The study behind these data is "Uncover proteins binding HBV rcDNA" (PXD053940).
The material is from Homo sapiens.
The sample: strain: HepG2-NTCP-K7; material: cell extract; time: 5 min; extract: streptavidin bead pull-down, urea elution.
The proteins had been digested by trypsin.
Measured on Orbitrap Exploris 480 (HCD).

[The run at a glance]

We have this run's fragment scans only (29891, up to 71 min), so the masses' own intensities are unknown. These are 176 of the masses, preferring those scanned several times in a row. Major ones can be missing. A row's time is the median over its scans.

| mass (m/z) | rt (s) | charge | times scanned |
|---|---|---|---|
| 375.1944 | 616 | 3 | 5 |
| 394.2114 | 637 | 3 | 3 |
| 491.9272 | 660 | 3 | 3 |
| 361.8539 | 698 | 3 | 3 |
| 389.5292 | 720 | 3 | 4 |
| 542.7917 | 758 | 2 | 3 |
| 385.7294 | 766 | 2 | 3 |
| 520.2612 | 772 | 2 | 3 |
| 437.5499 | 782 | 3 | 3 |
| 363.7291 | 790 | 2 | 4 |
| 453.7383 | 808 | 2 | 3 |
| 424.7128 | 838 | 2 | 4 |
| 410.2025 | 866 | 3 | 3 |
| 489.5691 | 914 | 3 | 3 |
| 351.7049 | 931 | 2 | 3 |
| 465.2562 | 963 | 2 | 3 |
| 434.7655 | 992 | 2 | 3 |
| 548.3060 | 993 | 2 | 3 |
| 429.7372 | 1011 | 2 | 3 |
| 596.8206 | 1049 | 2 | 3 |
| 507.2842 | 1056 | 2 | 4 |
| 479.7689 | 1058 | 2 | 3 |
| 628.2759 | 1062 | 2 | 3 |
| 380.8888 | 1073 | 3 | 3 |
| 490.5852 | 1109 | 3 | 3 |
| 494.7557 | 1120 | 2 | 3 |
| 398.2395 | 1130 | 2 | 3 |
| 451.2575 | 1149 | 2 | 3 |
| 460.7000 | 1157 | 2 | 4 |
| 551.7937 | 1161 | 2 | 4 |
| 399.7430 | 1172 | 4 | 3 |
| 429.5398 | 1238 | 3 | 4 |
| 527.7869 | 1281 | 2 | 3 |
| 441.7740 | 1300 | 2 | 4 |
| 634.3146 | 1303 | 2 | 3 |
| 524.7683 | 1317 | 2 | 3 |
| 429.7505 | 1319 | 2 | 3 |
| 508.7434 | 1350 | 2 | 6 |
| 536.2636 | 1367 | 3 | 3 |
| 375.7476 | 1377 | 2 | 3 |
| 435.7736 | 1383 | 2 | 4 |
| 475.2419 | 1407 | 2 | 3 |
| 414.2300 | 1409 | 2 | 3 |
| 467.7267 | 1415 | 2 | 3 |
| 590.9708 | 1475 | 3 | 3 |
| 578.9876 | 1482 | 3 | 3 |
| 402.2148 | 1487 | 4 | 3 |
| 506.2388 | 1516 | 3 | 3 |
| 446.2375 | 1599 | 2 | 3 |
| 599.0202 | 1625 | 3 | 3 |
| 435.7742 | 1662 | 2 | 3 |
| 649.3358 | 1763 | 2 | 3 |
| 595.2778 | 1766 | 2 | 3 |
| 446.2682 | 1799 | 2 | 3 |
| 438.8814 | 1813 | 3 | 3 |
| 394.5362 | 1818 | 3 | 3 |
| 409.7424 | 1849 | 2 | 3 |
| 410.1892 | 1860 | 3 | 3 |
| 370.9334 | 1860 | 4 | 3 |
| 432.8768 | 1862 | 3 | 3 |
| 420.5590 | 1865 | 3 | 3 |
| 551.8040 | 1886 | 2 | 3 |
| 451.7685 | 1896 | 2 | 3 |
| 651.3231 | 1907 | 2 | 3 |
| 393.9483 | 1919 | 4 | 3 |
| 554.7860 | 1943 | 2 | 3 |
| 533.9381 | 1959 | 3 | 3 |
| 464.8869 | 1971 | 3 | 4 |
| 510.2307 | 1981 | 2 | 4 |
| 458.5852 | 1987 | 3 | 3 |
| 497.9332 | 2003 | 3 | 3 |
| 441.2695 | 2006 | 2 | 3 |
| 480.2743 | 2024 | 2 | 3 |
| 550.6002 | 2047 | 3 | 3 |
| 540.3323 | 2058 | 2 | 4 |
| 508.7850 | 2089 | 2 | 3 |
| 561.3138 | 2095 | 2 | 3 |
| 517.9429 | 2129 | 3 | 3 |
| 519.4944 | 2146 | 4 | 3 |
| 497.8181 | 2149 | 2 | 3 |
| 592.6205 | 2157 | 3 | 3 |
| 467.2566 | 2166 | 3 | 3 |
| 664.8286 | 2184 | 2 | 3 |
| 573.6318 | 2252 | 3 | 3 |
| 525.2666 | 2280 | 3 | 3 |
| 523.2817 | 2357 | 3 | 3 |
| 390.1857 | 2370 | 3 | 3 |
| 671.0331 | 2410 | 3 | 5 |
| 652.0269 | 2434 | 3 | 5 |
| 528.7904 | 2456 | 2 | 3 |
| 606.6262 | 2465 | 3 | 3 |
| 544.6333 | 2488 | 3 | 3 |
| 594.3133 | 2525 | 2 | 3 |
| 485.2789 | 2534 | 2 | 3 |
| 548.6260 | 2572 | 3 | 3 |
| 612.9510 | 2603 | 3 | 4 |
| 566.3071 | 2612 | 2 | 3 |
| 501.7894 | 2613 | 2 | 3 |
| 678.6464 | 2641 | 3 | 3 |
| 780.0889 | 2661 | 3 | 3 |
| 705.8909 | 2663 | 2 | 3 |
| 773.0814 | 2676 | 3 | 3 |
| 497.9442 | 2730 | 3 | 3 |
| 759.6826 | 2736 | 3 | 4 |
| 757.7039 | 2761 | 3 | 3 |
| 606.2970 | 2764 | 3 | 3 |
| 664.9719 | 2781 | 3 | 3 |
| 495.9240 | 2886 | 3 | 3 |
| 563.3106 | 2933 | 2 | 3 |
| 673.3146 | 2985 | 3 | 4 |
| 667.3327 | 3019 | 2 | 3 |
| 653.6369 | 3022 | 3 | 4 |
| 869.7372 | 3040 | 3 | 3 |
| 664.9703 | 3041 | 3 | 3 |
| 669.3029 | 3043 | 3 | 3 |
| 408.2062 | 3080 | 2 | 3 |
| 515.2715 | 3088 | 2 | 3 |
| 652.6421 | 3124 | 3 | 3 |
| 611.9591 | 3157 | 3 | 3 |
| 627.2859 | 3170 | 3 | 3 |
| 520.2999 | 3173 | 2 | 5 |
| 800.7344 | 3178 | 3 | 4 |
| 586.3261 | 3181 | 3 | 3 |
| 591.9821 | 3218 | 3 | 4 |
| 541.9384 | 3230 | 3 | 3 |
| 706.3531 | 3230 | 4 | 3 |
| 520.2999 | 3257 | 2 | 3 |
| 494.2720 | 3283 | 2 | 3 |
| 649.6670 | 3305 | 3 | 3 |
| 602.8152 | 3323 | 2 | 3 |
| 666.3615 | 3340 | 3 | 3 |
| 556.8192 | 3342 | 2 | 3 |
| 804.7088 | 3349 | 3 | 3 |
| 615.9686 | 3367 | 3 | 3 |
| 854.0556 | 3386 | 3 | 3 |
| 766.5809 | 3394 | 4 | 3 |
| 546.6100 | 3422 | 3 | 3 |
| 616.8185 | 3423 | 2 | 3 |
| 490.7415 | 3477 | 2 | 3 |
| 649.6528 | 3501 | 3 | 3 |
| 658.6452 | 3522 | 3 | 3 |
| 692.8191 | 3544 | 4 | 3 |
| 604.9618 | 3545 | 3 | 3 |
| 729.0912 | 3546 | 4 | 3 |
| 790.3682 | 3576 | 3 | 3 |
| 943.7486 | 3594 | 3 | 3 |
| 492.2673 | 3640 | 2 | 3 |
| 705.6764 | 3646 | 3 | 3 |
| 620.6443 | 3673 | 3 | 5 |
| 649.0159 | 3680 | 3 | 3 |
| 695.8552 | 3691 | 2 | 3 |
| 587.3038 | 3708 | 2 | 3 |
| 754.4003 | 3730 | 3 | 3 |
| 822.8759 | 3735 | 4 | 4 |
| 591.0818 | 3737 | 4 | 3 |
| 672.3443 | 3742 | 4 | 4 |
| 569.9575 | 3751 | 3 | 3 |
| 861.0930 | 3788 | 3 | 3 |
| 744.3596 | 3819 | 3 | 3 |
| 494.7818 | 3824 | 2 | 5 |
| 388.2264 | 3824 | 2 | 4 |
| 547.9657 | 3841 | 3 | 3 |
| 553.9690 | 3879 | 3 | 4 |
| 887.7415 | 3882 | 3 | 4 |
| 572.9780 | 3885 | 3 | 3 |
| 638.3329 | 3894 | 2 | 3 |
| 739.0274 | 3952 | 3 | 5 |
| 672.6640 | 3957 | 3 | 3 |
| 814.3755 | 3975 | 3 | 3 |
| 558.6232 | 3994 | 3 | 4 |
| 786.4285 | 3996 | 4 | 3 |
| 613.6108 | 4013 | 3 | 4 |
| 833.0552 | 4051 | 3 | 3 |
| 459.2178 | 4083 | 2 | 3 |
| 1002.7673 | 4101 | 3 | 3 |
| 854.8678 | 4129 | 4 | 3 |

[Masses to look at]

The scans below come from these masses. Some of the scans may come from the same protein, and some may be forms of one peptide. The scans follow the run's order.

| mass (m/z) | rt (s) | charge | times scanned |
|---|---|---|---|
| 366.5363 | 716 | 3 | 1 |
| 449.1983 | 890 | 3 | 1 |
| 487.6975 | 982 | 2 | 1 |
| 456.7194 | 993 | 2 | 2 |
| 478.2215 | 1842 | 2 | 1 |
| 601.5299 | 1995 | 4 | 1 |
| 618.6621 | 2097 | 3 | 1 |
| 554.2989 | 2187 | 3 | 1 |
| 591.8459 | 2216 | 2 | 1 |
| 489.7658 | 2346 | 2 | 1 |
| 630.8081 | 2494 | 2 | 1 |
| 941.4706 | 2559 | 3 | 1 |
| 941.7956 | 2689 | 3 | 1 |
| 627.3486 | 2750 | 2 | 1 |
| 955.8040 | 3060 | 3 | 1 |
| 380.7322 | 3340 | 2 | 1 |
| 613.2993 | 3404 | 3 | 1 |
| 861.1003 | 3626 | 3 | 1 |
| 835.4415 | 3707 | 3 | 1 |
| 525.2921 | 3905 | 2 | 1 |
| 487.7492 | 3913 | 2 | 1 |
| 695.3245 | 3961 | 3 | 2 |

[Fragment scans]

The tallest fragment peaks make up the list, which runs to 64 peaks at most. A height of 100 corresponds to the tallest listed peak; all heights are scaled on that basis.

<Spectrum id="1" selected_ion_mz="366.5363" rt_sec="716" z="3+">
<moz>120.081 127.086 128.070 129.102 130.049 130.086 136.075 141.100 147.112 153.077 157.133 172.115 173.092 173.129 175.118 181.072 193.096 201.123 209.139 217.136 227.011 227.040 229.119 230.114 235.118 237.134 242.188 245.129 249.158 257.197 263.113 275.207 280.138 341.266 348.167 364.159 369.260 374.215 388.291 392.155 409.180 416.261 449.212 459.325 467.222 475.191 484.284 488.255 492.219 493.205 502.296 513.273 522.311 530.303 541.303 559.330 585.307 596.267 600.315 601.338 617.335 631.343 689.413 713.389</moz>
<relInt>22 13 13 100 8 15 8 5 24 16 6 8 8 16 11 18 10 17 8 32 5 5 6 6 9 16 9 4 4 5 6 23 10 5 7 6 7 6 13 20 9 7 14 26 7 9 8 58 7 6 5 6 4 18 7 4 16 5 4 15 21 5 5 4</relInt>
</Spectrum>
Assignments:
147.112  y1 +K
275.207  y2 +K
388.291  y3 +L
459.325  y4 +A
689.413  y6 +TE
181.072  b1 +[Carbamyl]-H
280.138  b2 +V
409.180  b3 +E
129.102  y1-H2O
130.086  y1-NH3
257.197  y2-H2O
492.219  b4-H2O
153.077  a1
Putative peptide: [Carbamyl]-HVETEALKK (0.90)
Protein: Espin (ESPN, B1AK53)

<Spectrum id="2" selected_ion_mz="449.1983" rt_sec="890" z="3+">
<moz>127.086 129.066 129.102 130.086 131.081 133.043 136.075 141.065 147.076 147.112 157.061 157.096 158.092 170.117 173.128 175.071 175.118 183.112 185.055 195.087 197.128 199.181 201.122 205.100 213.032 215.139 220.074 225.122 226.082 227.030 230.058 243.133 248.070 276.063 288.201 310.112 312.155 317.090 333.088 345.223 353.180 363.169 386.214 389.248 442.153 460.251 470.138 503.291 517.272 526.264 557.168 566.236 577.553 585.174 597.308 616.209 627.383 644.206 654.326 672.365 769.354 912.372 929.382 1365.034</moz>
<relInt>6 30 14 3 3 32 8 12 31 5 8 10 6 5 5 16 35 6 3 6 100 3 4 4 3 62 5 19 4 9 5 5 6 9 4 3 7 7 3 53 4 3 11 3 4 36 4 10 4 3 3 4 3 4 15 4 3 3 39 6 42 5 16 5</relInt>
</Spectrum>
Assignments:
175.118  y1 +R
288.201  y2 +L
345.223  y3 +G
460.251  y4 +D
597.308  y5 +H
654.326  y6 +G
769.354  y7 +D
929.382  y8 +C[Carbamidomethyl]
243.133  b2 +EL
158.092  y1-NH3
225.122  b2-H2O
312.155  b3-H2O
215.139  a2
147.076  int SS-CO
157.061  int SS-H2O
173.128  int LS-CO
175.071  int SS
183.112  int LS-H2O
195.087  int GH
201.122  int LS
220.074  int SC[Carbamidomethyl]-CO
230.058  int SC[Carbamidomethyl]-H2O
248.070  int SC[Carbamidomethyl]
276.063  int C[Carbamidomethyl]D
310.112  int DGH
133.043  Imm-C(cam)
Putative peptide: ELSSC[Carbamidomethyl]DGHDGLR (0.99)
Protein: Espin (ESPN, B1AK53)

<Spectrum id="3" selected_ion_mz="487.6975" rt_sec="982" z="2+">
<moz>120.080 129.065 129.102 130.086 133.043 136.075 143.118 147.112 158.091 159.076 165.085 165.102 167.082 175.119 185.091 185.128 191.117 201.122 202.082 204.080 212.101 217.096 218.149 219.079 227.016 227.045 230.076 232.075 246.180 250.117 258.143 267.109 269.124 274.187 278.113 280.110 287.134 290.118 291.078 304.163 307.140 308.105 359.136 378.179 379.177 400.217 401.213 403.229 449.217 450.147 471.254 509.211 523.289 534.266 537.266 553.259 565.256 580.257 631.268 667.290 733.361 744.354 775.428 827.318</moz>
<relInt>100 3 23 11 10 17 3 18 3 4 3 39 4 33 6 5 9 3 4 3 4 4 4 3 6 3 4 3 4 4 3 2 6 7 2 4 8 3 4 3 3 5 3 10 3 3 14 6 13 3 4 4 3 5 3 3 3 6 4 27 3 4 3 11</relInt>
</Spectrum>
Assignments:
147.112  y1 +K
218.149  y2 +A
378.179  y3 +C[Carbamidomethyl]
449.217  y4 +A
580.257  y5 +M
667.290  y6 +S
827.318  y7 +C[Carbamidomethyl]
308.105  b2 +FC[Carbamidomethyl]
129.102  y1-H2O
130.086  y1-NH3
201.122  y2-NH3
280.110  a2
204.080  int AC[Carbamidomethyl]-CO
219.079  int SM
232.075  int AC[Carbamidomethyl]
290.118  int SMA
450.147  int C[Carbamidomethyl]SMA
120.080  Imm-F
133.043  Imm-C(cam)
Putative peptide: FC[Carbamidomethyl]SMAC[Carbamidomethyl]AK (0.99)
Protein: Polyhomeotic-like protein 2 (PHC2, Q8IXK0)

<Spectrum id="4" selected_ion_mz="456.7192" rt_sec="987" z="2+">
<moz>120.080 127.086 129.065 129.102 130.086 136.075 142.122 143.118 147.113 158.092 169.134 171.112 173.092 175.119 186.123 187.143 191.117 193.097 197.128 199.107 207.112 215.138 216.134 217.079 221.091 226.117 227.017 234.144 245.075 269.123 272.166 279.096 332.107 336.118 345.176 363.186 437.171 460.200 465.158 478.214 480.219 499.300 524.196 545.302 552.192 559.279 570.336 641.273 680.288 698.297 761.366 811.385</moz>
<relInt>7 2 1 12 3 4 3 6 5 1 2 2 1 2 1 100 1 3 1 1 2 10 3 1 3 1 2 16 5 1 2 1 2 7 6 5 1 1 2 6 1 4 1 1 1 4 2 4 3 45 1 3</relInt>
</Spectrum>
Assignments:
147.113  y1 +K
234.144  y2 +S
363.186  y3 +E
478.214  y4 +D
641.273  y5 +Y
698.297  y6 +G
811.385  y7 +L
215.138  b2 +TL
129.102  y1-H2O
130.086  y1-NH3
216.134  y2-H2O
345.176  y3-H2O
460.200  y4-H2O
680.288  y6-H2O
197.128  b2-H2O
187.143  a2
143.118  int LG-CO
171.112  int LG
193.097  int GY-CO
217.079  int ES
221.091  int GY
245.075  int DE
279.096  int YD
332.107  int DES
336.118  int GYD
465.158  int GYDE
136.075  Imm-Y
Putative peptide: TLGYDESK (0.99)
Protein: Espin (ESPN, B1AK53)

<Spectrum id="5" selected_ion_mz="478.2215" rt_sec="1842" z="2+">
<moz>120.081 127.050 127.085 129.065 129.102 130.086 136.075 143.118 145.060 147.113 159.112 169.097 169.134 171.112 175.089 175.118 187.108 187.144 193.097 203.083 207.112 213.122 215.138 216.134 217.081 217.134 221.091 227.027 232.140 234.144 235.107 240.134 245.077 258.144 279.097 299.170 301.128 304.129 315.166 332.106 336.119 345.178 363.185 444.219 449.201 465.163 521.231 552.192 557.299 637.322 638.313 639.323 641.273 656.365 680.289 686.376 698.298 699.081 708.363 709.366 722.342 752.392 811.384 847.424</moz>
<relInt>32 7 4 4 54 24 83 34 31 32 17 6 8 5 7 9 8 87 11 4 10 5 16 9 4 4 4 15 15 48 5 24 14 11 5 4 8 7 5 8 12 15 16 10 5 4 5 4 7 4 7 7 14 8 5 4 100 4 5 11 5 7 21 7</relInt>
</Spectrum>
Relative to scan 4, the neutral mass is about 43.00 Da heavier. Shared peaks include that scan's y1, y2, y3, y5, y6 and y7. Shifted by that mass: that scan's b2 to 258.144.
Assignments:
147.113  y1 +K
234.144  y2 +S
363.185  y3 +E
641.273  y5 +YD
698.298  y6 +G
811.384  y7 +L
145.060  b1 +[Carbamyl]-T
258.144  b2 +L
315.166  b3 +G
129.102  y1-H2O
130.086  y1-NH3
216.134  y2-H2O
345.178  y3-H2O
680.289  y6-H2O
240.134  b2-H2O
143.118  int LG-CO
171.112  int LG
193.097  int GY-CO
217.081  int ES
221.091  int GY
245.077  int DE
279.097  int YD
332.106  int DES
336.119  int GYD
449.201  int LGYD
465.163  int GYDE
136.075  Imm-Y
Putative peptide: [Carbamyl]-TLGYDESK (0.90)
Protein: Espin (ESPN, B1AK53)

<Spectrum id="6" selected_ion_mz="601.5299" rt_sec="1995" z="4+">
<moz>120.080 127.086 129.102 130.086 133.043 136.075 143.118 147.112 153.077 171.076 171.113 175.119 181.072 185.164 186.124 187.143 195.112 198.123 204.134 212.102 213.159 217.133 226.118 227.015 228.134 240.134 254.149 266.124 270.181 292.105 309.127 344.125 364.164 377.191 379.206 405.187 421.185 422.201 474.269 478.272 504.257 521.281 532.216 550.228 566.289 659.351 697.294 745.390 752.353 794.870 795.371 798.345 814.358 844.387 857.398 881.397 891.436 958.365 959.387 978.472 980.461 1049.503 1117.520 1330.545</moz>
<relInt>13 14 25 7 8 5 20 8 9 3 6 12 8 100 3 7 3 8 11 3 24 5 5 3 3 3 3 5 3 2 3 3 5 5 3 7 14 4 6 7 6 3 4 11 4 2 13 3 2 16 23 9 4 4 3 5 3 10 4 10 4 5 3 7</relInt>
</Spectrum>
Assignments:
147.112  y1 +K
204.134  y2 +G
364.164  y3 +C[Carbamidomethyl]
421.185  y4 +G
550.228  y5 +E
697.294  y6 +F
798.345  y7 +T
958.365  y8 +C[Carbamidomethyl]
1330.545  y11 +PFQ
181.072  b1 +[Carbamyl]-H
309.127  b2 +Q
521.281  b4 +LV
129.102  y1-H2O
130.086  y1-NH3
186.124  y2-H2O
532.216  y5-H2O
292.105  b2-NH3
405.187  b3-NH3
504.257  b4-NH3
794.870  b13-NH3^2
153.077  a1
478.272  int QLVH
120.080  Imm-F
133.043  Imm-C(cam)
795.371  b13-NH3^2 iso1
Putative peptide: [Carbamyl]-HQLVHTGEKPFQC[Carbamidomethyl]TFEGC[Carbamidomethyl]GK (0.85)
Protein: Transcriptional repressor protein YY1 (YY1, P25490) (or a close relative)

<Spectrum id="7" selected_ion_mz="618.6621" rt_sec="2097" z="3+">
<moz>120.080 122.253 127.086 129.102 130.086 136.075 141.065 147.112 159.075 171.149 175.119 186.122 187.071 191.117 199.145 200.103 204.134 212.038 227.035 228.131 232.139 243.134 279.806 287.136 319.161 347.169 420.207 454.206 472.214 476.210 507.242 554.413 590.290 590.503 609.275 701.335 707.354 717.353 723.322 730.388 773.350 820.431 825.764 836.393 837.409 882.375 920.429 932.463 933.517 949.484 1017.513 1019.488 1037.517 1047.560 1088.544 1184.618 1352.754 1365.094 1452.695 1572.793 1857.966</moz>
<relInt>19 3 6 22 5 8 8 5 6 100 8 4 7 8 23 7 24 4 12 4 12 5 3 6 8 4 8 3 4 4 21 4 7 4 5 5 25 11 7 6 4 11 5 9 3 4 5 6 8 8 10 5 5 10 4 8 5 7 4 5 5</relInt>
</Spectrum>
Assignments:
147.112  y1 +K
204.134  y2 +G
319.161  y3 +D
420.207  y4 +T
507.242  y5 +S
707.354  y7 +SI
820.431  y8 +I
933.517  y9 +L
1047.560  y10 +N
1184.618  y11 +H
199.145  b2 +VV
129.102  y1-H2O
130.086  y1-NH3
186.122  y2-H2O
1017.513  b10-NH3
171.149  a2
141.065  int GT-H2O
159.075  int GT
228.131  int NL
287.136  int GTQ
Putative peptide: VVGTQNAHNLISISTDGK (0.99)
Protein: Cytoplasmic dynein 1 intermediate chain 2 (DYNC1I2, Q13409)

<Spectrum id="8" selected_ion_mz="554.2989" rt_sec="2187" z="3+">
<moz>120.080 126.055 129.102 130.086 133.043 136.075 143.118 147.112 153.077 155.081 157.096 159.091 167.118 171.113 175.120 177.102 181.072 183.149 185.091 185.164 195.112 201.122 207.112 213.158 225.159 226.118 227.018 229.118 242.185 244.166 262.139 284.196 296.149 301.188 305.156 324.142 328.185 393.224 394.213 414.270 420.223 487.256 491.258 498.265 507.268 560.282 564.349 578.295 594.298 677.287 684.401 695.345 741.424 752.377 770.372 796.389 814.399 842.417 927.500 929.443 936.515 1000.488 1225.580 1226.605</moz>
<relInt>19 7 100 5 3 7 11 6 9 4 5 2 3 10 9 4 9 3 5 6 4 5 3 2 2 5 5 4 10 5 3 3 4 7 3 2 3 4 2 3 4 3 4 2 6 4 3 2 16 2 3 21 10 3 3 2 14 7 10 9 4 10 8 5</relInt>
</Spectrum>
Assignments:
175.120  y1 +R
393.224  y3 +AF
507.268  y4 +N
594.298  y5 +S
695.345  y6 +T
842.417  y7 +F
929.443  y8 +S
1000.488  y9 +A
1225.580  y11 +PQ
242.185  b2 +LK
305.156  y2-NH3
225.159  b2-NH3
420.223  int PPPQ
491.258  int PPPQA
578.295  int PPPQAS
120.080  Imm-F
Putative peptide: LKPPPQASFTSNAFR (0.99)
Protein: Ashwin (C2orf49, Q9BVC5)

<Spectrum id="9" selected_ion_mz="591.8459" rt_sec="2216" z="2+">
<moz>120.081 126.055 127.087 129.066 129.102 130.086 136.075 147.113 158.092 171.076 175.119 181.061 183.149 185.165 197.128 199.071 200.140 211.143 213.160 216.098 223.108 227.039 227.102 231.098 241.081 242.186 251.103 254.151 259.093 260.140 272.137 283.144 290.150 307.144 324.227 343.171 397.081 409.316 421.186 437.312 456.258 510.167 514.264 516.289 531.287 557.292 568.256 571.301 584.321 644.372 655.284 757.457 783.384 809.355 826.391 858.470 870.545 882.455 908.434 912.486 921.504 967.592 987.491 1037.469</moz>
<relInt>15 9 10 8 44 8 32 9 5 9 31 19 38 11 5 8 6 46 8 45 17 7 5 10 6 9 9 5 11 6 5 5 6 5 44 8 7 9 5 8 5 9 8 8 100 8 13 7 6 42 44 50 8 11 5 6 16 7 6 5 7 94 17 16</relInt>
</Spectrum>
Assignments:
175.119  y1 +R
531.287  y5
644.372  y6 +I
757.457  y7 +L
870.545  y8 +L
967.592  y9 +P
216.098  b2 +SQ
158.092  y1-NH3
514.264  y5-NH3
199.071  b2-NH3
324.227  int PLL
437.312  int PLLI
Putative peptide: SQPLLIPTTGR (0.99)
Protein: Growth factor receptor-bound protein 7 (GRB7, Q14451)

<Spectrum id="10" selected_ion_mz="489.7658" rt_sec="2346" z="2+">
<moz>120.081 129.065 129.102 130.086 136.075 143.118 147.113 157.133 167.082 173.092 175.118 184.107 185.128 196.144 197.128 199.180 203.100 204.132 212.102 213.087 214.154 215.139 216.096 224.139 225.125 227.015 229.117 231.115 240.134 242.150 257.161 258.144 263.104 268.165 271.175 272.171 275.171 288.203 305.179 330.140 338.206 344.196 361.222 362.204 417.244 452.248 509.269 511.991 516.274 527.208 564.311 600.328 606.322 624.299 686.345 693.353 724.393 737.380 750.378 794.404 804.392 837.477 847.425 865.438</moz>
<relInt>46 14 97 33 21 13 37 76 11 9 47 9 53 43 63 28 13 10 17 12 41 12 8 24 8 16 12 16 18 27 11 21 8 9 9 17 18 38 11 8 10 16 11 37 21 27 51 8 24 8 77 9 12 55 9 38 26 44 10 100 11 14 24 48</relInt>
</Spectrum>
Assignments:
175.118  y1 +R
288.203  y2 +L
417.244  y3 +E
564.311  y4 +F
693.353  y5 +E
794.404  y6 +T
865.438  y7 +A
185.128  b2 +LA
271.175  y2-NH3
847.425  y7-H2O
268.165  b3-H2O
157.133  a2
120.081  Imm-F
Putative peptide: LATEFELR (0.99)
Protein: CCR4-NOT transcription complex subunit 1 (CNOT1, A5YKK6)
Probably mixed in: QLLDFSQK, 2+, precursor 489.77. Ions: y1 147.113, b2 242.150, y2 275.171, y3 362.204, y4 509.269, y5 624.299, y6 737.380

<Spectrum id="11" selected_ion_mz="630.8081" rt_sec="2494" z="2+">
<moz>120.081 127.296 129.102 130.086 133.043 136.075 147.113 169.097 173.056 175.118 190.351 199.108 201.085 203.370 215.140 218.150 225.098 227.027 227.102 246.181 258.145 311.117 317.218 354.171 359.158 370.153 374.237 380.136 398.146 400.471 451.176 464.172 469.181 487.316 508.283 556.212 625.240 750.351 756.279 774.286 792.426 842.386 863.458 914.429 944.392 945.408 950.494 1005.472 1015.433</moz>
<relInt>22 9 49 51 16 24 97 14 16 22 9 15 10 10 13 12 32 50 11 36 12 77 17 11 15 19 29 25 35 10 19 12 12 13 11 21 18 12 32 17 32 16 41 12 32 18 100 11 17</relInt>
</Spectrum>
Assignments:
147.113  y1 +K
246.181  y2 +V
317.218  y3 +A
374.237  y4 +G
487.316  y5 +L
792.426  y8 +SSM
863.458  y9 +A
950.494  y10 +S
311.117  b2 +[Acetyl]-MH
398.146  b3 +S
469.181  b4 +A
556.212  b5 +S
774.286  b7 +SM
944.392  b9 +LG
1015.433  b10 +A
129.102  y1-H2O
130.086  y1-NH3
380.136  b3-H2O
451.176  b4-H2O
625.240  b6-H2O
756.279  b7-H2O
370.153  a3
225.098  int HS
Putative peptide: [Acetyl]-MHSASSMLGAVK (0.99)
Protein: Isoform 2 of Hepatocyte nuclear factor 3-beta (FOXA2, Q9Y261-2)

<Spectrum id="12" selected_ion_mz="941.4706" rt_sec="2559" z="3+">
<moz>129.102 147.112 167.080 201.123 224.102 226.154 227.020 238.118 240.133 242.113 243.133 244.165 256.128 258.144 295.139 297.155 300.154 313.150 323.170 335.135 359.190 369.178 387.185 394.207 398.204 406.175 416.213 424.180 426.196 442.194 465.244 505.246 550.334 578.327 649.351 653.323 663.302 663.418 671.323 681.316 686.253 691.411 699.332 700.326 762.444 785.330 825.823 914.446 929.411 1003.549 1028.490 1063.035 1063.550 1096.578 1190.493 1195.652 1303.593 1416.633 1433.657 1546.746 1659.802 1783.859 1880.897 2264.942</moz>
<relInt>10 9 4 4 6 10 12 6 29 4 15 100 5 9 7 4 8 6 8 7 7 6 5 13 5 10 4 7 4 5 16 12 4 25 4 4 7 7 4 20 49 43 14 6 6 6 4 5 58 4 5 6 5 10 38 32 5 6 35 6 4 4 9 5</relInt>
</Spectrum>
Assignments:
147.112  y1 +K
244.165  y2 +P
359.190  y3 +D
929.411  y9
1028.490  y10 +V
1433.657  y14
1546.746  y15 +L
1659.802  y16 +L
258.144  b3 +GSL
387.185  b4 +E
699.332  b8
129.102  y1-H2O
226.154  y2-H2O
1416.633  y14-NH3
1783.859  y18-H2O
240.133  b3-H2O
369.178  b4-H2O
426.196  b5-H2O
681.316  b8-H2O
201.123  int SL
224.102  int GPS-H2O
238.118  int PSA-H2O
242.113  int GPS
243.133  int LE
256.128  int PSA
297.155  int PQA
300.154  int LEG
313.150  int GPSA
323.170  int PPQ
394.207  int APPQ
465.244  int PPQAA
578.327  int PPQAAL
Putative peptide: GSLEGPSAPPQAALLPGNHVPNGC[Carbamidomethyl]AADPK (0.90)
Protein: Espin (ESPN, B1AK53)

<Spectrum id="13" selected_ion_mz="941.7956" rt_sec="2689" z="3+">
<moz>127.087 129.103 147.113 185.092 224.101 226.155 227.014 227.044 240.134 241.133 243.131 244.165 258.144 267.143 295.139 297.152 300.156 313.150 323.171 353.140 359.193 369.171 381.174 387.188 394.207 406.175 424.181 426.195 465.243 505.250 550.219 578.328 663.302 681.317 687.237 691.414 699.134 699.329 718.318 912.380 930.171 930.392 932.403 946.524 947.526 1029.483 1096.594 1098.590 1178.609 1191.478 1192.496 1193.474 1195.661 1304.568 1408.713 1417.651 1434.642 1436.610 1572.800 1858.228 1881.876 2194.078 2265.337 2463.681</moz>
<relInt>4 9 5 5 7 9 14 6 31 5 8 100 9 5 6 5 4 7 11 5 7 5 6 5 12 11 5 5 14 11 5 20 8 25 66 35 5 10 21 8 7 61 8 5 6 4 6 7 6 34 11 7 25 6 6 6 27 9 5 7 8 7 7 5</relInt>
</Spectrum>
Against scan 12, this peptide measures about 0.98 Da heavier. The peaks in common include that scan's b3, b4, b8, y1, y2 and y3. Shifted by that mass: that scan's y9 to 930.392, y14 to 1434.642.
Assignments:
147.113  y1 +K
244.165  y2 +P
359.193  y3 +D
718.318  y7
930.392  y9 +PN[Deamidated]
1434.642  y14
258.144  b3 +GSL
387.188  b4 +E
699.329  b8
129.103  y1-H2O
226.155  y2-H2O
912.380  y9-H2O
240.134  b3-H2O
426.195  b5-H2O
681.317  b8-H2O
300.156  int LEG
313.150  int GPSA
323.171  int PPQ
394.207  int APPQ
465.243  int PPQAA
505.250  int PGNHV
578.328  int PPQAAL
Putative peptide: GSLEGPSAPPQAALLPGNHVPN[Deamidated]GC[Carbamidomethyl]AADPK (0.90)
Protein: Espin (ESPN, B1AK53)

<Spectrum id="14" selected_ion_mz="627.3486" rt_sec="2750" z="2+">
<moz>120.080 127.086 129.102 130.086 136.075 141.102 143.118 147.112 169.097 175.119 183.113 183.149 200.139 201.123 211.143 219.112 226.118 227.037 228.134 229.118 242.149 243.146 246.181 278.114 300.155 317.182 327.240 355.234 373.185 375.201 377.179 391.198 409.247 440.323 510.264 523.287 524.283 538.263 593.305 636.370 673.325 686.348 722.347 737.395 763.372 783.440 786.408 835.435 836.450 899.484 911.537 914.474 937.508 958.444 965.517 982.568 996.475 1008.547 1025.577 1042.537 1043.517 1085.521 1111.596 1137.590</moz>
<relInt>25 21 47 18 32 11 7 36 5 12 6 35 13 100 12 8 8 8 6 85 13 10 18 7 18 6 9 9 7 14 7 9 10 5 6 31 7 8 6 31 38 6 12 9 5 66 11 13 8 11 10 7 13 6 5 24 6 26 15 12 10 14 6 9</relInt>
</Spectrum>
Assignments:
147.112  y1 +K
246.181  y2 +V
409.247  y3 +Y
523.287  y4 +N
636.370  y5 +I
783.440  y6 +F
1025.577  y8 +AK[Carbamyl]
229.118  b2 +VE
300.155  b3 +A
129.102  y1-H2O
130.086  y1-NH3
937.508  y7-NH3
1008.547  y8-NH3
1137.590  y9-NH3
201.123  a2
200.139  int IN-CO
228.134  int IN
243.146  int AK[Carbamyl]
278.114  int NY
375.201  int FIN
377.179  int NYV
391.198  int INY
538.263  int FINY
120.080  Imm-F
136.075  Imm-Y
Putative peptide: VEAK[Carbamyl]FINYVK (0.90)
Protein: Nucleophosmin (NPM1, P06748)

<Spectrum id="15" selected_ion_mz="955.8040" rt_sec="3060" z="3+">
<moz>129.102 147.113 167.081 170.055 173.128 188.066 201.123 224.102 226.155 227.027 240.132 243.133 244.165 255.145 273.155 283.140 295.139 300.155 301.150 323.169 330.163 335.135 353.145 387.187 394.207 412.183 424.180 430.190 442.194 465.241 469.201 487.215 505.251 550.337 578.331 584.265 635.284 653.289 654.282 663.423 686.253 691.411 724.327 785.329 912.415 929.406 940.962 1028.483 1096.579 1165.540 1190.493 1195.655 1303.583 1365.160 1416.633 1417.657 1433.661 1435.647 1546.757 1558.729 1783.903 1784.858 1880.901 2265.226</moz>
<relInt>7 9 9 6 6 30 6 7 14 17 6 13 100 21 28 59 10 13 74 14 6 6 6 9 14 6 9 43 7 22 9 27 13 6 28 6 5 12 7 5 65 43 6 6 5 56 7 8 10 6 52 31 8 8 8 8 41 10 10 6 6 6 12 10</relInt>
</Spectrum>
Assignments:
147.113  y1 +K
244.165  y2 +P
929.406  y9
1028.483  y10 +V
1165.540  y11 +H
1433.661  y14 +PGN
1546.757  y15 +L
188.066  b2 +[Carbamyl]-GS
301.150  b3 +L
430.190  b4 +E
487.215  b5 +G
584.265  b6 +P
129.102  y1-H2O
226.155  y2-H2O
1416.633  y14-NH3
1783.903  y18-H2O
1784.858  y18-NH3
170.055  b2-H2O
283.140  b3-H2O
412.183  b4-H2O
469.201  b5-H2O
653.289  b7-H2O
724.327  b8-H2O
273.155  a3
173.128  int SL-CO
201.123  int SL
243.133  int LE
300.155  int LEG
323.169  int PPQ
330.163  int SLE
387.187  int SLEG
394.207  int APPQ
505.251  int PGNHV
578.331  int PPQAAL
Putative peptide: [Carbamyl]-GSLEGPSAPPQAALLPGNHVPNGC[Carbamidomethyl]AADPK (0.40)
Protein: Espin (ESPN, B1AK53), if the peptide is right

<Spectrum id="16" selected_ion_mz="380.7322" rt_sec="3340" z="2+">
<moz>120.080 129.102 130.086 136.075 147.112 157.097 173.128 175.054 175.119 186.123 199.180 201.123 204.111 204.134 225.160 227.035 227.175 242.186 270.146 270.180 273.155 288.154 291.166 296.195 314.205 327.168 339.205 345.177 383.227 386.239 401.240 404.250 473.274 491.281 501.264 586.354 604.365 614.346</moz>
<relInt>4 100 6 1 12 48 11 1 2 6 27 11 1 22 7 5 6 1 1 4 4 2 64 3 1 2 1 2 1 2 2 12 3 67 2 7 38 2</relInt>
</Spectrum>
Assignments:
147.112  y1 +K
204.134  y2 +G
291.166  y3 +S
404.250  y4 +I
491.281  y5 +S
604.365  y6 +L
157.097  b1 +[Carbamyl]-L
270.180  b2 +L
614.346  b6
130.086  y1-NH3
186.123  y2-H2O
273.155  y3-H2O
386.239  y4-H2O
473.274  y5-H2O
586.354  y6-H2O
339.205  b3-H2O
129.102  a1
242.186  a2
173.128  int LS-CO
201.123  int LS
270.146  int SIS-H2O
288.154  int SIS
296.195  int LSI-H2O
314.205  int LSI
345.177  int SISG
401.240  int LSIS
Putative peptide: [Carbamyl]-LLSISGK (0.90)
Protein: Nucleophosmin (NPM1, P06748) (or a close relative)

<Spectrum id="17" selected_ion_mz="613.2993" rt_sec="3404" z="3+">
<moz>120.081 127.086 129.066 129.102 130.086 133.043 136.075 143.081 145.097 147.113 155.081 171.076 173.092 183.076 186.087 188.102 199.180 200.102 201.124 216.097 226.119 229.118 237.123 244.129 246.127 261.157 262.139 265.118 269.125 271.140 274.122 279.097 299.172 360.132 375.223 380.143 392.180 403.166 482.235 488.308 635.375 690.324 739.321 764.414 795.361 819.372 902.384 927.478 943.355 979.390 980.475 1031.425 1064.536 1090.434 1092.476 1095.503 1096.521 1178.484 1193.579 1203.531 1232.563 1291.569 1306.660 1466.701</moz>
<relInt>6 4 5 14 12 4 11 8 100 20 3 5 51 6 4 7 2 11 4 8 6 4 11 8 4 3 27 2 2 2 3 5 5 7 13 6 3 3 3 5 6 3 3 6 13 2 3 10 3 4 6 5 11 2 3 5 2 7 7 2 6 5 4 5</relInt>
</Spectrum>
Assignments:
147.113  y1 +K
262.139  y2 +D
375.223  y3 +L
488.308  y4 +L
635.375  y5 +F
764.414  y6 +E
927.478  y7 +Y
1064.536  y8 +H
1193.579  y9 +E
1306.660  y10 +L
1466.701  y11 +C[Carbamidomethyl]
173.092  b2 +TA
244.129  b3 +A
129.102  y1-H2O
130.086  y1-NH3
155.081  b2-H2O
226.119  b3-H2O
145.097  a2
143.081  int AA
200.102  int AQ
201.124  int LD-CO
229.118  int LD
246.127  int C[Carbamidomethyl]L-CO
271.140  int AAQ
274.122  int C[Carbamidomethyl]L
360.132  int AQC[Carbamidomethyl]
403.166  int C[Carbamidomethyl]LE
120.081  Imm-F
133.043  Imm-C(cam)
136.075  Imm-Y
Putative peptide: TAAQC[Carbamidomethyl]LEHYEFLLDK (0.99)
Protein: Cell division cycle 5-like protein (CDC5L, Q99459)

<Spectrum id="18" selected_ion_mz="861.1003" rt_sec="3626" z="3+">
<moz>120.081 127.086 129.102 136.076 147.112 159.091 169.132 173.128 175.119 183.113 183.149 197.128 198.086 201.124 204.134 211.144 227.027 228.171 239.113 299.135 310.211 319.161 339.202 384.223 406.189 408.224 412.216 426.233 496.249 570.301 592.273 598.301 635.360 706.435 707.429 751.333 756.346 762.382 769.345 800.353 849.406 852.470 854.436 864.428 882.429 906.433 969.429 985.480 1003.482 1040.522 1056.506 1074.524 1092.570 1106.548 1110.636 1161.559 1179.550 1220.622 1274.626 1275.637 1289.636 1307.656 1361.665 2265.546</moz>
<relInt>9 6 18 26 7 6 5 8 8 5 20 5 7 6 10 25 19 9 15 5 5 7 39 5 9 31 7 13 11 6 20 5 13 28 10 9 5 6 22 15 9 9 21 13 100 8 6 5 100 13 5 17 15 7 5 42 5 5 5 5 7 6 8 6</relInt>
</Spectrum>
Assignments:
147.112  y1 +K
204.134  y2 +G
319.161  y3 +D
406.189  y4 +S
592.273  y5 +W
762.382  y7 +GI
849.406  y8 +S
906.433  y9 +G
1003.482  y10 +P
1074.524  y11 +A
1161.559  y12 +S
1274.626  y13 +I
1361.665  y14 +S
239.113  b2 +TH
496.249  b5 +SGL
769.345  b8 +TDG
882.429  b9 +I
1092.570  b11 +PL
1220.622  b12 +Q
1307.656  b13 +S
129.102  y1-H2O
985.480  y10-H2O
1056.506  y11-H2O
751.333  b8-H2O
864.428  b9-H2O
1289.636  b13-H2O
854.436  a9
173.128  int SI-CO
183.113  int SI-H2O
183.149  int IP-CO
201.124  int SI
211.144  int IP
299.135  int PGSG
339.202  int PLQ
412.216  int PGSGI
426.233  int PLQS
598.301  int PGSGIW
159.091  Imm-W
1275.637  y13 iso1
Putative peptide: THSGLTDGIPLQSISAPGSGIWSDGK (0.99)
Protein: CCR4-NOT transcription complex subunit 1 (CNOT1, A5YKK6)

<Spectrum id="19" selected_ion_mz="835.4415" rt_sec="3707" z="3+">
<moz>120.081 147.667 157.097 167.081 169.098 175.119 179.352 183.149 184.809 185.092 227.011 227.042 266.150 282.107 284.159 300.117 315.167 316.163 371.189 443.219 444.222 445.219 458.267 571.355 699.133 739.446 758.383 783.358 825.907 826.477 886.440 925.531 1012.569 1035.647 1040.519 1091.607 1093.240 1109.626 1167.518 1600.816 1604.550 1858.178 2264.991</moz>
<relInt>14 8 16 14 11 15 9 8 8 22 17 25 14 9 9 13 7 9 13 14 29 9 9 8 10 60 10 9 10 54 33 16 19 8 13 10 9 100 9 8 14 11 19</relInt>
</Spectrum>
Assignments:
175.119  y1 +R
458.267  y4 +SPV
571.355  y5 +L
739.446  y7 +PA
826.477  y8 +S
925.531  y9 +V
1012.569  y10 +S
1109.626  y11 +P
315.167  b4
443.219  b5 +Q
758.383  b8 +PAF
886.440  b9 +Q
1091.607  y11-H2O
157.097  int SP-CO
167.081  int SP-H2O
169.098  int PA
185.092  int SP
266.150  int PSV-H2O
282.107  int PDS-H2O
284.159  int PSV
300.117  int PDS
316.163  int PAF
371.189  int PSVS
444.222  int QPAF
120.081  Imm-F
Putative peptide: SGIGQPAFQPDSPLPSVSPALSPVR (0.99)
Protein: Espin (ESPN, B1AK53)

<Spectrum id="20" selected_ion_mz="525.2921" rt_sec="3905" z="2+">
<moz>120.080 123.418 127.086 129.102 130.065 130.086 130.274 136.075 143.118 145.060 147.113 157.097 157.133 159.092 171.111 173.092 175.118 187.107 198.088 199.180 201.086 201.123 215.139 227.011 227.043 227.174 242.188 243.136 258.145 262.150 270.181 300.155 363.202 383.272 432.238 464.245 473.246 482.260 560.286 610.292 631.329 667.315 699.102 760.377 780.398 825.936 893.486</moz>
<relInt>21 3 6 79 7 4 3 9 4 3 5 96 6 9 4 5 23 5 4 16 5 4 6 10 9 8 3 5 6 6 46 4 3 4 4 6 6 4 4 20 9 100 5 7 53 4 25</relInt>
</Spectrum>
Assignments:
175.118  y1 +R
262.150  y2 +S
610.292  y5 +GYQ
667.315  y6 +G
780.398  y7 +L
893.486  y8 +L
157.097  b1 +[Carbamyl]-I
270.181  b2 +L
129.102  a1
242.188  a2
143.118  int LG-CO
171.111  int LG
199.180  int LL-CO
227.174  int LL
136.075  Imm-Y
Putative peptide: [Carbamyl]-ILLGGYQSR (0.85)
Protein: Cell division cycle 5-like protein (CDC5L, Q99459)

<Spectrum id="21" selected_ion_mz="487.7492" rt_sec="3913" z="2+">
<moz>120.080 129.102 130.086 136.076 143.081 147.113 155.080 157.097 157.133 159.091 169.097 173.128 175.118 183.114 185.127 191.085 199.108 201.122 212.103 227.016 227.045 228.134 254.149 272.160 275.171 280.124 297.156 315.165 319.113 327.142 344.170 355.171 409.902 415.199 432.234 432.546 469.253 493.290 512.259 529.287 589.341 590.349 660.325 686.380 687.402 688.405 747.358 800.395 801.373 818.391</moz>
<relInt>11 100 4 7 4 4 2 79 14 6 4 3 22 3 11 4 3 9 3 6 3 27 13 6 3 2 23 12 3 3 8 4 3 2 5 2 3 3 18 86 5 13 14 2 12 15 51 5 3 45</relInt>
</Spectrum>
Assignments:
175.118  y1 +R
432.234  y3 +AW
529.287  y4 +P
660.325  y5 +M
747.358  y6 +S
818.391  y7 +A
157.097  b1 +[Carbamyl]-L
228.134  b2 +A
315.165  b3 +S
344.170  y2-NH3
512.259  y4-NH3
801.373  y7-NH3
297.156  b3-H2O
129.102  a1
169.097  int PA
159.091  Imm-W
Putative peptide: [Carbamyl]-LASMPAWR (0.90)
Protein: Espin (ESPN, B1AK53)

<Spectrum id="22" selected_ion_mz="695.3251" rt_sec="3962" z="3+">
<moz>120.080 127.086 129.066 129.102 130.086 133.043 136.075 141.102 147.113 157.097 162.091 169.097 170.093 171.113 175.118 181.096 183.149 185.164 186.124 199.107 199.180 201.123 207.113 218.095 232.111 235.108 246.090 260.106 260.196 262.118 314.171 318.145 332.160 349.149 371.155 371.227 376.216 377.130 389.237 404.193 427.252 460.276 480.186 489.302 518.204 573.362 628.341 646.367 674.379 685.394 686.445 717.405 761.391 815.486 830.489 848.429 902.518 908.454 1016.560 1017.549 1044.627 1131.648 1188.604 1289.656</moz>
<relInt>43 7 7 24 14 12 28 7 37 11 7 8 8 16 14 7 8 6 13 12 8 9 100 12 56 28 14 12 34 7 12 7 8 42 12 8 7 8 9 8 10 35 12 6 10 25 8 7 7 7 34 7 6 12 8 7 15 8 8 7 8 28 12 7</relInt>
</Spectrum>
Assignments:
147.113  y1 +K
260.196  y2 +I
389.237  y3 +E
460.276  y4 +A
573.362  y5 +L
686.445  y6 +L
815.486  y7 +E
902.518  y8 +S
1016.560  y9 +N
1188.604  y11 +GD
1289.656  y12 +T
235.108  b2 +SF
349.149  b3 +N
480.186  b4 +M
129.102  y1-H2O
130.086  y1-NH3
371.227  y3-H2O
207.113  a2
171.113  int PT-CO
181.096  int PT-H2O
199.107  int PT
218.095  int NM-CO
246.090  int NM
262.118  int FN
314.171  int LAE
371.155  int PTGD
377.130  int NMM
427.252  int ELLA
120.080  Imm-F
Putative peptide: SFNMMSPTGDNSELLAEIK (0.99)
Protein: Espin (ESPN, B1AK53)

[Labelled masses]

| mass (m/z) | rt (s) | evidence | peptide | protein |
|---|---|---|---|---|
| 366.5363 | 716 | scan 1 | [Carbamyl]-HVETEALKK | ESPN |
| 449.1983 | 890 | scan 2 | ELSSC[Carbamidomethyl]DGHDGLR | ESPN |
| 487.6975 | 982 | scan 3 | FC[Carbamidomethyl]SMAC[Carbamidomethyl]AK | PHC2 |
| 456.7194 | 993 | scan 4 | TLGYDESK | ESPN |
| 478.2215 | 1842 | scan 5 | [Carbamyl]-TLGYDESK | ESPN |
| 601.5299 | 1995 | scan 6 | [Carbamyl]-HQLVHTGEKPFQC[Carbamidomethyl]TFEGC[Carbamidomethyl]GK | YY1 (or a close relative) |
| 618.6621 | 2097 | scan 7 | VVGTQNAHNLISISTDGK | DYNC1I2 |
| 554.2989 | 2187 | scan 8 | LKPPPQASFTSNAFR | C2orf49 |
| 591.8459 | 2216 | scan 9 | SQPLLIPTTGR | GRB7 |
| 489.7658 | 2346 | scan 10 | LATEFELR | CNOT1 |
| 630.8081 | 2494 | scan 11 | [Acetyl]-MHSASSMLGAVK | FOXA2 |
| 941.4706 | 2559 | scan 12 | GSLEGPSAPPQAALLPGNHVPNGC[Carbamidomethyl]AADPK | ESPN |
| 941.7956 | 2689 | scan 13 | GSLEGPSAPPQAALLPGNHVPN[Deamidated]GC[Carbamidomethyl]AADPK | ESPN |
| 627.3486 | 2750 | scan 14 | VEAK[Carbamyl]FINYVK | NPM1 |
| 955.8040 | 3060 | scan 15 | [Carbamyl]-GSLEGPSAPPQAALLPGNHVPNGC[Carbamidomethyl]AADPK (only a guess) | ESPN, if the peptide is right |
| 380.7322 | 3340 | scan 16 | [Carbamyl]-LLSISGK | NPM1 (or a close relative) |
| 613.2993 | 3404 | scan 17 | TAAQC[Carbamidomethyl]LEHYEFLLDK | CDC5L |
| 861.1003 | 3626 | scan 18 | THSGLTDGIPLQSISAPGSGIWSDGK | CNOT1 |
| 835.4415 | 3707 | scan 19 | SGIGQPAFQPDSPLPSVSPALSPVR | ESPN |
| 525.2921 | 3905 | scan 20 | [Carbamyl]-ILLGGYQSR | CDC5L |
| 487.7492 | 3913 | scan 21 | [Carbamyl]-LASMPAWR | ESPN |
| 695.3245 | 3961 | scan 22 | SFNMMSPTGDNSELLAEIK | ESPN |

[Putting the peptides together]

- Scans 1, 2, 4, 5, 12, 13, 19, 21 and 22: 7 peptides of Espin (ESPN, B1AK53). These scans cover residues 479-499, 562-590, 642-660, 679-703, 783-790 and 829-836 of its 854 residues. Scan 15 may belong here too.
- Scans 10 and 18: 2 peptides of CCR4-NOT transcription complex subunit 1 (CNOT1, A5YKK6). These scans cover residues 300-325 and 1523-1530 of its 2376 residues.
- Scans 14 and 16: 2 peptides of Nucleophosmin (NPM1, P06748). These scans cover residues 135-141 and 264-273 of its 294 residues. 1 of the peptides could also come from a close relative.
- Scans 17 and 20: 2 peptides of Cell division cycle 5-like protein (CDC5L, Q99459). These scans cover residues 92-106 and 719-727 of its 802 residues.